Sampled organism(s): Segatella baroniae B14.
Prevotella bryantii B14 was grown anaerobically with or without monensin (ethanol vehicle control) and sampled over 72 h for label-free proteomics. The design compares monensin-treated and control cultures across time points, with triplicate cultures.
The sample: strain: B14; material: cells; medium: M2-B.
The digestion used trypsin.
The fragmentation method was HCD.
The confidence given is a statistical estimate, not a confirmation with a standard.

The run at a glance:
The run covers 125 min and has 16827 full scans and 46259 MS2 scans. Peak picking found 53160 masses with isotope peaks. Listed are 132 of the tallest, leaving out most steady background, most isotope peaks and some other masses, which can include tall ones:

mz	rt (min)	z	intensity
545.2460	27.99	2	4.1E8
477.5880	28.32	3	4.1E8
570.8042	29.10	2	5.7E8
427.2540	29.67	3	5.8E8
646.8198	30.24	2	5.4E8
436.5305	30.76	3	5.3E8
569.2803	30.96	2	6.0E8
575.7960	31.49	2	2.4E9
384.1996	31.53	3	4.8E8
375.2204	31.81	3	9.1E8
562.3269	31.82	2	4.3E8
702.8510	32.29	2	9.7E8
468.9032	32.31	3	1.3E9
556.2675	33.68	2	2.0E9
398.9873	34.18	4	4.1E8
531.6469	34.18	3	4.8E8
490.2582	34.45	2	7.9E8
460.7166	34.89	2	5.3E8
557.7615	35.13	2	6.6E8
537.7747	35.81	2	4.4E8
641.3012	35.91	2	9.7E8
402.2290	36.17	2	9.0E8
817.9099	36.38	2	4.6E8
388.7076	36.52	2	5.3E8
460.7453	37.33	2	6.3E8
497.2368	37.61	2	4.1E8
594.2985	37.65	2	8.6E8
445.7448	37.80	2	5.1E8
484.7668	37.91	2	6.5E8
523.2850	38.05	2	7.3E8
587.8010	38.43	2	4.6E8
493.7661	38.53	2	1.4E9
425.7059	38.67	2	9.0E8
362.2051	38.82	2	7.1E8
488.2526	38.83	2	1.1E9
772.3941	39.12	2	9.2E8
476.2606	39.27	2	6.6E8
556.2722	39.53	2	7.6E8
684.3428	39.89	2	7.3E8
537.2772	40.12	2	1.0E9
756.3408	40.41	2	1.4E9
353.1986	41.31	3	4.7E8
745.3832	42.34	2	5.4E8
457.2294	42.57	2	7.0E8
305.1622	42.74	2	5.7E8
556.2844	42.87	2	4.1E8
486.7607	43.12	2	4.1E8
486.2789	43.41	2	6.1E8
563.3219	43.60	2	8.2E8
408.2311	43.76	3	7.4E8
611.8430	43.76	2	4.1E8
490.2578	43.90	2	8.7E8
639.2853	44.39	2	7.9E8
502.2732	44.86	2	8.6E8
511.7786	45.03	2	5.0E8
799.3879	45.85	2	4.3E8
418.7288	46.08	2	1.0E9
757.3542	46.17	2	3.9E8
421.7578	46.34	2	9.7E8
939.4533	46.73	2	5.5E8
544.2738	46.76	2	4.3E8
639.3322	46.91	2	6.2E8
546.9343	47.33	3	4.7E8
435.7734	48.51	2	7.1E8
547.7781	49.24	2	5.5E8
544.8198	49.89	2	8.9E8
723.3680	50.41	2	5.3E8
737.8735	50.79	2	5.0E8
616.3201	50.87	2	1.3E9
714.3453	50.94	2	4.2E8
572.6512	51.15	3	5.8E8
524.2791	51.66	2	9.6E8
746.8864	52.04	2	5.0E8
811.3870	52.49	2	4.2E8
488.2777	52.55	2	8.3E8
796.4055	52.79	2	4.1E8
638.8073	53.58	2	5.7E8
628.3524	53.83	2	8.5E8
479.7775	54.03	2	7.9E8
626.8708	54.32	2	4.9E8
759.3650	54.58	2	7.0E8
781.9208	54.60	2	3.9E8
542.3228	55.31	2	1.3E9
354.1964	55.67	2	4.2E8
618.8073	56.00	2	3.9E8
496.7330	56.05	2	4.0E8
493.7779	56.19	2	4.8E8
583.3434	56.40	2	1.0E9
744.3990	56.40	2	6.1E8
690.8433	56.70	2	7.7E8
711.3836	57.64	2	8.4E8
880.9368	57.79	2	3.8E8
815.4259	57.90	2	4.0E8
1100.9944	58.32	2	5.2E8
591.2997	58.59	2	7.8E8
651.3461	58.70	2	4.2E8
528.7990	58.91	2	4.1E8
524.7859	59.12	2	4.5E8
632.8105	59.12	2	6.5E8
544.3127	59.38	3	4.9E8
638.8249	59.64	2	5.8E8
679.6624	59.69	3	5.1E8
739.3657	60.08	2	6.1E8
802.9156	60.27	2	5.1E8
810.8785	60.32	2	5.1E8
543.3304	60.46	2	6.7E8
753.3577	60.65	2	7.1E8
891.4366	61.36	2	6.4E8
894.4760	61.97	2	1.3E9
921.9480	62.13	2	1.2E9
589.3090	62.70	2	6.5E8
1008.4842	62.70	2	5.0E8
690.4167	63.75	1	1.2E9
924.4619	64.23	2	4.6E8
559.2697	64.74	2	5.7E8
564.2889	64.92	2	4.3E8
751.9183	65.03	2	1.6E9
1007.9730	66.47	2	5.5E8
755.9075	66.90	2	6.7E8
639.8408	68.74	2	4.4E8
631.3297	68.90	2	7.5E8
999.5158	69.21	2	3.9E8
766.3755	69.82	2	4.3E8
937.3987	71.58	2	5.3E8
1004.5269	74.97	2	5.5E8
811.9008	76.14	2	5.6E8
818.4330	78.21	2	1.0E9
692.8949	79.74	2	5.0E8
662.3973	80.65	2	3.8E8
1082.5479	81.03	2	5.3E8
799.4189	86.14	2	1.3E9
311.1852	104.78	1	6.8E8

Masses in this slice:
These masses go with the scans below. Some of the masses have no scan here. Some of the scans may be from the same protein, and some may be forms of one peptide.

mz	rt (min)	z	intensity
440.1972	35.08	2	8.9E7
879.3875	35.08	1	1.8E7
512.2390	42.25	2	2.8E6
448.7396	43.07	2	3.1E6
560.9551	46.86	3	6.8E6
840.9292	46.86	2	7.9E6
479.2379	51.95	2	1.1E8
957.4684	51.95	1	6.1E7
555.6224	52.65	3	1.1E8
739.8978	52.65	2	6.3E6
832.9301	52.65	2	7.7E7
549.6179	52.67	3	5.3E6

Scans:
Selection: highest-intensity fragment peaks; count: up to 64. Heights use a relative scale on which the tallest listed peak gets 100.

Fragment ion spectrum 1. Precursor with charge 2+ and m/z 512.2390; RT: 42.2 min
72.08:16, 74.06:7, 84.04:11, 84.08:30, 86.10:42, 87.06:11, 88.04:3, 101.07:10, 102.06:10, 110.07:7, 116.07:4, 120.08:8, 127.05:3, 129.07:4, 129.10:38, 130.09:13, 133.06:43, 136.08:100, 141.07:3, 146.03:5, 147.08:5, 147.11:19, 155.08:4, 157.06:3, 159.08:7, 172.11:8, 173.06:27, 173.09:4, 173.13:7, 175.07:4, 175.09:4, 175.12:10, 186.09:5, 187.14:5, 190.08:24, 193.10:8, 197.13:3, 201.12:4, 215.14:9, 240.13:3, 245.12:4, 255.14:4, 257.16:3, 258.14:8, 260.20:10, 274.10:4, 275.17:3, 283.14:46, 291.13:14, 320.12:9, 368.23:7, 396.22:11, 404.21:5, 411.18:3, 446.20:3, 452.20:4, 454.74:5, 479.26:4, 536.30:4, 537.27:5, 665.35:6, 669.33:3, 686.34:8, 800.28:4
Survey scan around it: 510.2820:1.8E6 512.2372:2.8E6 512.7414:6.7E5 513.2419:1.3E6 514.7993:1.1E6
Best hit: not identified

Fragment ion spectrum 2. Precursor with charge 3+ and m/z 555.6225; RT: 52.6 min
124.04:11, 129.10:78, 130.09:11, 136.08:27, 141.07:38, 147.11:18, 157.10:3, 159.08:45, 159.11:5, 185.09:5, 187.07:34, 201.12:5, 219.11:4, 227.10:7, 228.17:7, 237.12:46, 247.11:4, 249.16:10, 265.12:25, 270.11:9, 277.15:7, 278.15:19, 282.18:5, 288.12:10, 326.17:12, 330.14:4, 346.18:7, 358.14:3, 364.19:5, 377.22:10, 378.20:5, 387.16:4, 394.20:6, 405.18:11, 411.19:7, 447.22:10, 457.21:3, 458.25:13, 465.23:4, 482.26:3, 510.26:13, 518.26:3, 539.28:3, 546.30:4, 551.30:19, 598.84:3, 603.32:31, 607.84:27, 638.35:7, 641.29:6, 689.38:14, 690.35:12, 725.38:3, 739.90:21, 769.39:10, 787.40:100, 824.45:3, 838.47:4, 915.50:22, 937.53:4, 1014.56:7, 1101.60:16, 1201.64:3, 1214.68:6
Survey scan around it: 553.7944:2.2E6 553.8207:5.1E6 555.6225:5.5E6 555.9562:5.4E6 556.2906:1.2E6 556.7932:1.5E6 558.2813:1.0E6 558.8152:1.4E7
Best hit: GETYLSVKPSPEVMK
Probability correct: 0.99
Other candidates: none found
Ions assigned: 787.40 y7 | 129.10 y1-H2O | 237.12 internal-TY-CO | 159.08 a2 | 187.07 b2 | 603.32 y5 | 607.84 y11++ | 136.08 imm Y | 265.12 internal-TY | 915.50 y8 | 739.90 y13++ | 551.30 y10++ | 278.15 y2 | 147.11 y1 | 1101.60 y10 | 689.38 y12++ | 458.25 y8++ | 510.26 internal-PSPEV | 690.35 y6 | 326.17 internal-PEV | 130.09 y1-NH3 | 377.22 y3 | 769.39 y7-H2O | 288.12 b3 | 249.16 internal-YL-CO | 270.11 b3-H2O | 228.17 internal-VK | 346.18 internal-YLS-H2O | 1014.56 y9 | 411.19 internal-PSPE | 227.10 internal-PE | 277.15 internal-YL | 1214.68 y11 | 641.29 internal-PSPEVM | 394.20 y7++ | 378.20 internal-TYL | 201.12 internal-LS | 185.09 internal-PS | 364.19 internal-YLS | 465.23 internal-TYLS | 247.11 internal-TY-H2O | 457.21 internal-PEVM | 598.84 y11-H2O++ | 157.10 internal-PS-CO

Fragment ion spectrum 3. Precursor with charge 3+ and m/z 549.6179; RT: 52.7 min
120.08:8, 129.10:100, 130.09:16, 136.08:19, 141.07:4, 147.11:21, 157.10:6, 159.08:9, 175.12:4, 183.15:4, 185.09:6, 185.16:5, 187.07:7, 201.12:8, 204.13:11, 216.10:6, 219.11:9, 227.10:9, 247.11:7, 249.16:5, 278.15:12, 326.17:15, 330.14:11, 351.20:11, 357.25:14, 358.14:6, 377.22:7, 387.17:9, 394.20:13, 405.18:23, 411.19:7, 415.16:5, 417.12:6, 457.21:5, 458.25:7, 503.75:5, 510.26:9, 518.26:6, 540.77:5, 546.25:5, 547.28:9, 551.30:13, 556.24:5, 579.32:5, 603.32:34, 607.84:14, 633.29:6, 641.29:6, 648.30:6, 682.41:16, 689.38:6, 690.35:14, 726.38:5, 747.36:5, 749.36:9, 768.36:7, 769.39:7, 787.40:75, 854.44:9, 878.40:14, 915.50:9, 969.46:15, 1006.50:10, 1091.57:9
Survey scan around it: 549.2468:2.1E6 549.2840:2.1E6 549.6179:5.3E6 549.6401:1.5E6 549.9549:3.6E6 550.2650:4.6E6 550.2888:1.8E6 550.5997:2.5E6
Compared with scan 2, the neutral mass is about 18.01 Da lighter. The peaks in common include scan 2's y6, y7, y7++, y8, y8++, y10++, y11++ and y12++.
Best hit: GET[-18.0106]YLSVKPSPEVMK
Probability correct: 0.85
Other candidates: something unlisted (0.15)
Ions assigned: 129.10 y1-H2O | 787.40 y7 | 603.32 y5 | 147.11 y1 | 136.08 imm Y | 130.09 y1-NH3 | 326.17 internal-PEV | 607.84 y11++ | 690.35 y6 | 551.30 y10++ | 394.20 y7++ | 278.15 y2 | 510.26 internal-PSPEV | 159.08 a2 | 915.50 y8 | 458.25 y8++ | 769.39 y7-H2O | 411.19 internal-PSPE | 187.07 b2 | 377.22 y3 | 518.26 a5 | 633.29 b6 | 689.38 y12++ | 641.29 internal-PSPEVM | 415.16 b4-H2O | 546.25 b5 | 457.21 internal-PEVM

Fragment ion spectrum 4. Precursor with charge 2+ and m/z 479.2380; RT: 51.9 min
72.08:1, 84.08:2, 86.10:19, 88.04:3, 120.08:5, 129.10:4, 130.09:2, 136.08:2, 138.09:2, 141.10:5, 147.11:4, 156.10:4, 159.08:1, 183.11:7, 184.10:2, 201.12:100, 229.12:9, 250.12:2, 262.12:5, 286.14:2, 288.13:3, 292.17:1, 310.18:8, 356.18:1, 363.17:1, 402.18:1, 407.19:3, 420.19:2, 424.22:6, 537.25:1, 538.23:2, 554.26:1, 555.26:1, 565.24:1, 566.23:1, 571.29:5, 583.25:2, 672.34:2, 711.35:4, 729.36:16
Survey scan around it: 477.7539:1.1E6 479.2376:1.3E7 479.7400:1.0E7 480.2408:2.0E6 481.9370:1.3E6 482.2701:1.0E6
Best hit: DLGTFNYK
Probability correct: 0.99
Other candidates: none found
Ions assigned: 201.12 a2 | 86.10 imm L/I | 729.36 y6 | 229.12 b2 | 310.18 y2 | 424.22 y3 | 262.12 internal-FN | 571.29 y4 | 120.08 imm F | 711.35 y6-H2O | 147.11 y1 | 129.10 y1-H2O | 88.04 a1 | 407.19 y3-NH3 | 136.08 imm Y | 84.08 imm K-NH3 | 672.34 y5 | 420.19 internal-GTFN | 130.09 y1-NH3 | 286.14 b3 | 356.18 y6-H2O++ | 159.08 internal-GT | 554.26 y4-NH3 | 292.17 y2-H2O | 363.17 internal-TFN

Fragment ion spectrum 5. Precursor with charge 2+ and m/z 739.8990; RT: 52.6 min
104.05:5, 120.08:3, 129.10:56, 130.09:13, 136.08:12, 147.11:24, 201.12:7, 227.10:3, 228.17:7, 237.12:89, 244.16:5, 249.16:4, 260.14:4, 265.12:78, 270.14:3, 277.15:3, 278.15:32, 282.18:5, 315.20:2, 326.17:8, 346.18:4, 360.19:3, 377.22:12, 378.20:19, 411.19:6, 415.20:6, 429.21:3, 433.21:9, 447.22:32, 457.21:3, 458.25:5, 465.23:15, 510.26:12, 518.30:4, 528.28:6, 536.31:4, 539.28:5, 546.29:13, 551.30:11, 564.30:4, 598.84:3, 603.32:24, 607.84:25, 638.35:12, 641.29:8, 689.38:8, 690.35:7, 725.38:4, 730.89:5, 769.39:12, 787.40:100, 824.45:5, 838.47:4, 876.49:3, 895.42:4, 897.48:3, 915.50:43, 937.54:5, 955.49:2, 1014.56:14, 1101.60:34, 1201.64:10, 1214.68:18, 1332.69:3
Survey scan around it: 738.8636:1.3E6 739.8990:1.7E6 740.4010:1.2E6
Relative to scan 2, the neutral mass is about 186.06 Da lighter. The two peak together, so the shorter may have broken off the longer in the ion source. Recurring here: that scan's y8, y8++, y9, y10, y10++, y11, y11++ and y12++.
Best hit: TYLSVKPSPEVMK
Probability correct: 0.99
Other candidates: none found
Ions assigned: 787.40 y7 | 237.12 a2 | 265.12 b2 | 129.10 y1-H2O | 915.50 y8 | 1101.60 y10 | 278.15 y2 | 447.22 b4-H2O | 607.84 y11++ | 147.11 y1 | 603.32 y5 | 378.20 b3 | 1214.68 y11 | 465.23 b4 | 1014.56 y9 | 546.29 b5-H2O | 130.09 y1-NH3 | 510.26 internal-PSPEV | 136.08 imm Y | 769.39 y7-H2O | 377.22 y3 | 551.30 y10++ | 1201.64 b11 | 326.17 internal-PEV | 641.29 internal-PSPEVM | 689.38 y12++ | 201.12 internal-LS | 228.17 internal-VK | 690.35 y6 | 411.19 internal-PSPE | 458.25 y8++ | 730.89 precursor-H2O++ | 104.05 imm M | 564.30 b5 | 249.16 internal-YL-CO | 536.31 a5 | 260.14 y2-H2O | 277.15 internal-YL | 1332.69 b12 | 227.10 internal-PE | 876.49 b8 | 360.19 b3-H2O | 897.48 y8-H2O | 598.84 y11-H2O++ | 457.21 internal-PEVM | 315.20 internal-SVK

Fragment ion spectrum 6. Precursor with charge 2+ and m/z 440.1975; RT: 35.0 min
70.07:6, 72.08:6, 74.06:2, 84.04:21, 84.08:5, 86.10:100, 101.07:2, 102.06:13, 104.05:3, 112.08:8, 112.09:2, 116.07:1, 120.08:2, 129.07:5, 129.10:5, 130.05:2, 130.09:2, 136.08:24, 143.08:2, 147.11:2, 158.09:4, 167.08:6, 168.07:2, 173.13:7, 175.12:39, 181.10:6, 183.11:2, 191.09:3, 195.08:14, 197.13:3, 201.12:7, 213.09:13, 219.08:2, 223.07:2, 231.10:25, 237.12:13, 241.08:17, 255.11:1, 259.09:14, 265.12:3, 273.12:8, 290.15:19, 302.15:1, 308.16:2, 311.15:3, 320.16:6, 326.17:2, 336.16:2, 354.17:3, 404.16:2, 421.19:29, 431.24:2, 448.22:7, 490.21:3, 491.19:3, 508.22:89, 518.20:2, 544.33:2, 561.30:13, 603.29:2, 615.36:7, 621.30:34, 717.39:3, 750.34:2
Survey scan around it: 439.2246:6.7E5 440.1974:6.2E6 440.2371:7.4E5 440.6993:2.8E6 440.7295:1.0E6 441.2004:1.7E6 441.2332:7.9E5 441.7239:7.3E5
Best hit: EELSMDR
Probability correct: 0.99
Other candidates: none found
Ions assigned: 86.10 imm L/I | 508.22 y4 | 175.12 y1 | 621.30 y5 | 421.19 y3 | 231.10 a2 | 84.04 imm E-H2O | 290.15 y2 | 241.08 b2-H2O | 259.09 b2 | 102.06 a1 | 273.12 y2-NH3 | 173.13 internal-LS-CO | 201.12 internal-LS | 158.09 y1-NH3 | 354.17 b3-H2O | 490.21 y4-H2O | 491.19 y4-NH3 | 191.09 internal-SM-CO | 311.15 y5++ | 104.05 imm M | 183.11 internal-LS-H2O | 603.29 y5-H2O | 404.16 y3-NH3 | 750.34 y6 | 112.09 imm R-NH3 | 219.08 internal-SM | 302.15 y5-H2O++

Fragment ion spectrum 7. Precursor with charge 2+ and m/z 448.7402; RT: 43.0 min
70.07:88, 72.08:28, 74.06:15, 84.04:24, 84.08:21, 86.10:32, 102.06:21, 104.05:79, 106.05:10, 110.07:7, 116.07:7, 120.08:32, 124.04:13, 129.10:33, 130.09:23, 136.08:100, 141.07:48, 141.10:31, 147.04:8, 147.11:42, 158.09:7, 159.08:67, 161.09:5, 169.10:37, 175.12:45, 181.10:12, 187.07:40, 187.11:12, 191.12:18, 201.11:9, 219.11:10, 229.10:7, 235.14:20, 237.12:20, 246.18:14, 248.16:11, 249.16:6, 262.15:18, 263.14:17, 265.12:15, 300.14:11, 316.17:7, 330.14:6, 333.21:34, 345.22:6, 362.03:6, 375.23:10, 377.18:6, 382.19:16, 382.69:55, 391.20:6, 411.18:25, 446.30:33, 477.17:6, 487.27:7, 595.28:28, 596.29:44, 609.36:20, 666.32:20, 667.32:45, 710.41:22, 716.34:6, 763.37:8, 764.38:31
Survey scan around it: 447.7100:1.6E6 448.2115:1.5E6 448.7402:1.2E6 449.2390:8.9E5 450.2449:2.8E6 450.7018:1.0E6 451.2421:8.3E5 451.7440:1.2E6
Against scan 2, the neutral mass is about 768.38 Da lighter. Recurring here: scan 2's b2 and y1. Shifted by that mass: that scan's y9 to 246.18 (y2 here), y10 to 333.21 (y3 here), y11 to 446.30 (y4 here).
Best hit: GETYLSVK
Probability correct: 0.99
Other candidates: none found
Ions assigned: 136.08 imm Y | 159.08 a2 | 147.11 y1 | 187.07 b2 | 333.21 y3 | 129.10 y1-H2O | 446.30 y4 | 86.10 imm L/I | 72.08 imm V | 84.04 imm E-H2O | 130.09 y1-NH3 | 710.41 y6 | 102.06 imm E | 84.08 imm K-NH3 | 609.36 y5 | 74.06 imm T | 246.18 y2

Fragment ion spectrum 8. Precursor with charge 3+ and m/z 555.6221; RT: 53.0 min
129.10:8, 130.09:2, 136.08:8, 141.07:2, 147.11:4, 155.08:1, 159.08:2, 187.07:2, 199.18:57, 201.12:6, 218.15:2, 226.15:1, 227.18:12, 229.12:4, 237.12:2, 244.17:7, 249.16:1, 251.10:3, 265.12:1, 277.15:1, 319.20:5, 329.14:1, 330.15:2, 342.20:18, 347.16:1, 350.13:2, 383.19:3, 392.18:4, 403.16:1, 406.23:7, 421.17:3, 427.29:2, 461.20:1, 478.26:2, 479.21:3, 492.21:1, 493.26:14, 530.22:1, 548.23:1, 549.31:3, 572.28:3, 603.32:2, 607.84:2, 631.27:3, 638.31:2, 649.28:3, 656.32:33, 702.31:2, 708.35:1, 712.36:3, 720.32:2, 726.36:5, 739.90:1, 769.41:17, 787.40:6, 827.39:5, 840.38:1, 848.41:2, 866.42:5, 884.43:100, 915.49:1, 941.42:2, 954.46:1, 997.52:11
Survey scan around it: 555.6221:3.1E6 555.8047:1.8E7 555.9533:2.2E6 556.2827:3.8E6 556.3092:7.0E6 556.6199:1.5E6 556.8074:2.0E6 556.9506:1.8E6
Same precursor as scan 2 and at about the same time. Shared peaks include that scan's b2, y1, y5, y7, y8, y11++ and y13++.
Best hit: GETYLSVKPSPEVMK
Probability correct: 0.90
Other candidates: none found
Ions assigned: 129.10 y1-H2O | 136.08 imm Y | 787.40 y7 | 147.11 y1 | 130.09 y1-NH3 | 159.08 a2 | 603.32 y5 | 187.07 b2 | 607.84 y11++ | 915.49 y8 | 739.90 y13++
Looks chimeric with: LIDIYSSTAK (2+), giving 218.15 y2 | 227.18 b2 | 319.20 y3 | 342.20 b3 | 406.23 y4 | 493.26 y5 | 656.32 y6 | 769.41 y7 | 884.43 y8 | 997.52 y9

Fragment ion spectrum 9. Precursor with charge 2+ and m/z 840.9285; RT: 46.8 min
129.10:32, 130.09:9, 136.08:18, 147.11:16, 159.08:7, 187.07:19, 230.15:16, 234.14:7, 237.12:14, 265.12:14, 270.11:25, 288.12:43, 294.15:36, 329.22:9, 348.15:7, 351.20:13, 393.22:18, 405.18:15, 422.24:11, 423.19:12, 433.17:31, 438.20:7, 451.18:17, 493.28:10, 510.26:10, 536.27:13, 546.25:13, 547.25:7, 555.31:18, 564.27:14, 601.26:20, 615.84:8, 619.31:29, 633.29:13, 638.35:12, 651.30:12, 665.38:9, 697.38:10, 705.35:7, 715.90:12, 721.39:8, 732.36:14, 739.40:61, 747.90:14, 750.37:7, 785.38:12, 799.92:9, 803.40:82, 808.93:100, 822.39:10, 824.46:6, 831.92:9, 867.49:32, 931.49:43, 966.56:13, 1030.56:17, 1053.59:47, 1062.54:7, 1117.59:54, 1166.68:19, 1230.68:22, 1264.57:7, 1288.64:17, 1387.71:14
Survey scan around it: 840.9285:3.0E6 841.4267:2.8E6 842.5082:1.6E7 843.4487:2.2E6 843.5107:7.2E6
Relative to scan 2, this peptide measures about 16.00 Da heavier. Shared peaks include that scan's b2, b3 and y1. Moved by the same mass: scan 2's y2 to 294.15, y3 to 393.22, y5 to 619.31, y7 to 803.40, y8 to 931.49.
Best hit: GETYLSVKPSPEVM[+15.9949]K
Probability correct: 0.99
Other candidates: none found
Ions assigned: 808.93 precursor-CH4SO++ | 803.40 y7 | 739.40 y7-CH4SO | 1117.59 y10 | 1053.59 y10-CH4SO | 931.49 y8 | 288.12 b3 | 294.15 y2 | 129.10 y1-H2O | 867.49 y8-CH4SO | 433.17 b4-H2O | 619.31 y5 | 270.11 b3-H2O | 1230.68 y11 | 187.07 b2 | 1166.68 y11-CH4SO | 136.08 imm Y | 555.31 y5-CH4SO | 393.22 y3 | 1030.56 y9 | 451.18 b4 | 1288.64 b12 | 147.11 y1 | 230.15 y2-CH4SO | 564.27 b5 | 732.36 b7-H2O | 1387.71 b13 | 747.90 y13++ | 265.12 internal-TY | 237.12 internal-TY-CO | 536.27 a5 | 966.56 y9-CH4SO | 546.25 b5-H2O | 633.29 b6-H2O | 715.90 y13-CH4SO++ | 785.38 y7-H2O | 651.30 b6 | 423.19 a4 | 697.38 y12++ | 510.26 internal-PSPEV | 130.09 y1-NH3 | 665.38 y12-CH4SO++ | 831.92 precursor-H2O++ | 329.22 y3-CH4SO | 615.84 y11++ | 750.37 b7 | 1062.54 b10 | 159.08 a2

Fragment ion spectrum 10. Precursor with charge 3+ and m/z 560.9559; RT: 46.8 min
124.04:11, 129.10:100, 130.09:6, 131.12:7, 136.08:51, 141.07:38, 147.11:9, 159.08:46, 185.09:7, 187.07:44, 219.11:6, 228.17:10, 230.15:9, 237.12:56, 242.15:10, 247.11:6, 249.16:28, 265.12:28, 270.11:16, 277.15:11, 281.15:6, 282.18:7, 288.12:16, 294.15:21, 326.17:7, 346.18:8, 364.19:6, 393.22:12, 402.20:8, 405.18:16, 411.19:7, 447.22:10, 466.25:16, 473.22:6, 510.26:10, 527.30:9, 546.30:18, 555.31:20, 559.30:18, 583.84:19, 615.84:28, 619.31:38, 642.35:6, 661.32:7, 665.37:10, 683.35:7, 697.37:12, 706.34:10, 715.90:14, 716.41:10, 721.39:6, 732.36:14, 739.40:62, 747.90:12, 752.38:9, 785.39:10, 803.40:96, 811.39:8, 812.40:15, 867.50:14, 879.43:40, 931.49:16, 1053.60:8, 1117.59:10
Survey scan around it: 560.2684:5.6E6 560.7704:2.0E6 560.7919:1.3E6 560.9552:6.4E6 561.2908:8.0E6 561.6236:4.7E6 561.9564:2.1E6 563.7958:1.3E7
The same neutral mass as scan 9, at another charge and at about the same time. Shared peaks include scan 9's y3, y5, y7, y8, y10, y11++, y12++ and y13++.
Best hit: GETYLSVKPSPEVM[+15.9949]K
Probability correct: 0.99
Other candidates: none found
Ions assigned: 129.10 y1-H2O | 803.40 y7 | 739.40 y7-CH4SO | 237.12 internal-TY-CO | 136.08 imm Y | 159.08 a2 | 187.07 b2 | 619.31 y5 | 265.12 internal-TY | 249.16 internal-YL-CO | 615.84 y11++ | 294.15 y2 | 555.31 y5-CH4SO | 583.84 y11-CH4SO++ | 559.30 y10++ | 288.12 b3 | 931.49 y8 | 466.25 y8++ | 270.11 b3-H2O | 715.90 y13-CH4SO++ | 867.50 y8-CH4SO | 732.36 b7-H2O | 697.37 y12++ | 393.22 y3 | 747.90 y13++ | 277.15 internal-YL | 228.17 internal-VK | 510.26 internal-PSPEV | 706.34 y6 | 665.37 y12-CH4SO++ | 785.39 y7-H2O | 1117.59 y10 | 147.11 y1 | 230.15 y2-CH4SO | 527.30 y10-CH4SO++ | 346.18 internal-YLS-H2O | 1053.60 y10-CH4SO | 402.20 y7++ | 185.09 internal-PS | 326.17 internal-PEV | 411.19 internal-PSPE | 130.09 y1-NH3 | 364.19 internal-YLS | 247.11 internal-VM[+15.9949] | 642.35 y6-CH4SO

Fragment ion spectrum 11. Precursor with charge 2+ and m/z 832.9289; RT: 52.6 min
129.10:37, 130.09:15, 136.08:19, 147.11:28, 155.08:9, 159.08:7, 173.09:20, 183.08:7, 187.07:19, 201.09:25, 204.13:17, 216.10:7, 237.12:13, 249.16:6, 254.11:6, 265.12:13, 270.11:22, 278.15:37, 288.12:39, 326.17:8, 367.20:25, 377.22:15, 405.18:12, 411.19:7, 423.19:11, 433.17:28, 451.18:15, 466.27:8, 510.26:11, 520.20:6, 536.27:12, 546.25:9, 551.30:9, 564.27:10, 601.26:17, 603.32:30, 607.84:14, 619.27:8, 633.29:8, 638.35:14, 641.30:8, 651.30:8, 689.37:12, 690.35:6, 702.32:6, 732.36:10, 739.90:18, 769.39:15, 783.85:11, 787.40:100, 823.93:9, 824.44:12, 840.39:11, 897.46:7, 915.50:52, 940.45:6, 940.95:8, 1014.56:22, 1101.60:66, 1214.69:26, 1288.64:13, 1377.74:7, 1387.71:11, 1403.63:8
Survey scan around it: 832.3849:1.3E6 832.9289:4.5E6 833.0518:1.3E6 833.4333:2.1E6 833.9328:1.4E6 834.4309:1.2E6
Same neutral mass as scan 8, at another charge and at about the same time. The peaks in common include scan 8's b2, y1, y5, y7, y8, y11++ and y13++.
Best hit: GETYLSVKPSPEVMK
Probability correct: 0.99
Other candidates: none found
Ions assigned: 787.40 y7 | 1101.60 y10 | 915.50 y8 | 288.12 b3 | 129.10 y1-H2O | 278.15 y2 | 603.32 y5 | 147.11 y1 | 433.17 b4-H2O | 1214.69 y11 | 270.11 b3-H2O | 1014.56 y9 | 136.08 imm Y | 187.07 b2 | 739.90 y13++ | 451.18 b4 | 377.22 y3 | 130.09 y1-NH3 | 769.39 y7-H2O | 607.84 y11++ | 1288.64 b12 | 265.12 internal-TY | 237.12 internal-TY-CO | 689.37 y12++ | 536.27 a5 | 510.26 internal-PSPEV | 423.19 a4 | 1387.71 b13 | 732.36 b7-H2O | 564.27 b5 | 546.25 b5-H2O | 823.93 precursor-H2O++ | 551.30 y10++ | 651.30 b6 | 326.17 internal-PEV | 633.29 b6-H2O | 641.30 internal-PSPEVM | 1377.74 y12 | 159.08 a2 | 411.19 internal-PSPE | 690.35 y6

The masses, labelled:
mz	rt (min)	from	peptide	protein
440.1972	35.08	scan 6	EELSMDR	sacC
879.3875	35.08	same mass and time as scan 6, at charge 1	EELSMDR	sacC
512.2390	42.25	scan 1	unknown	-
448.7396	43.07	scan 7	GETYLSVK	sacC
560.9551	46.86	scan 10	GETYLSVKPSPEVM[+15.9949]K	sacC
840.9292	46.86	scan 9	GETYLSVKPSPEVM[+15.9949]K	sacC
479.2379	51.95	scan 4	DLGTFNYK	sacC
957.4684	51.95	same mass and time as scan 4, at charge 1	DLGTFNYK	sacC
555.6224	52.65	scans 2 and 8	GETYLSVKPSPEVMK	sacC
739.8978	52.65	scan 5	TYLSVKPSPEVMK	sacC
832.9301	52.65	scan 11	GETYLSVKPSPEVMK	sacC
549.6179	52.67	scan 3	GET[-18.0106]YLSVKPSPEVMK	sacC

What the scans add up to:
- Scans 2, 3, 4, 5, 6, 7, 8, 9, 10 and 11: 5 peptides of Fructan beta-(2,6)-fructosidase (sacC, D8DUL1, Segatella baroniae). These scans cover residues 432-454 and 499-505 of its 578 residues.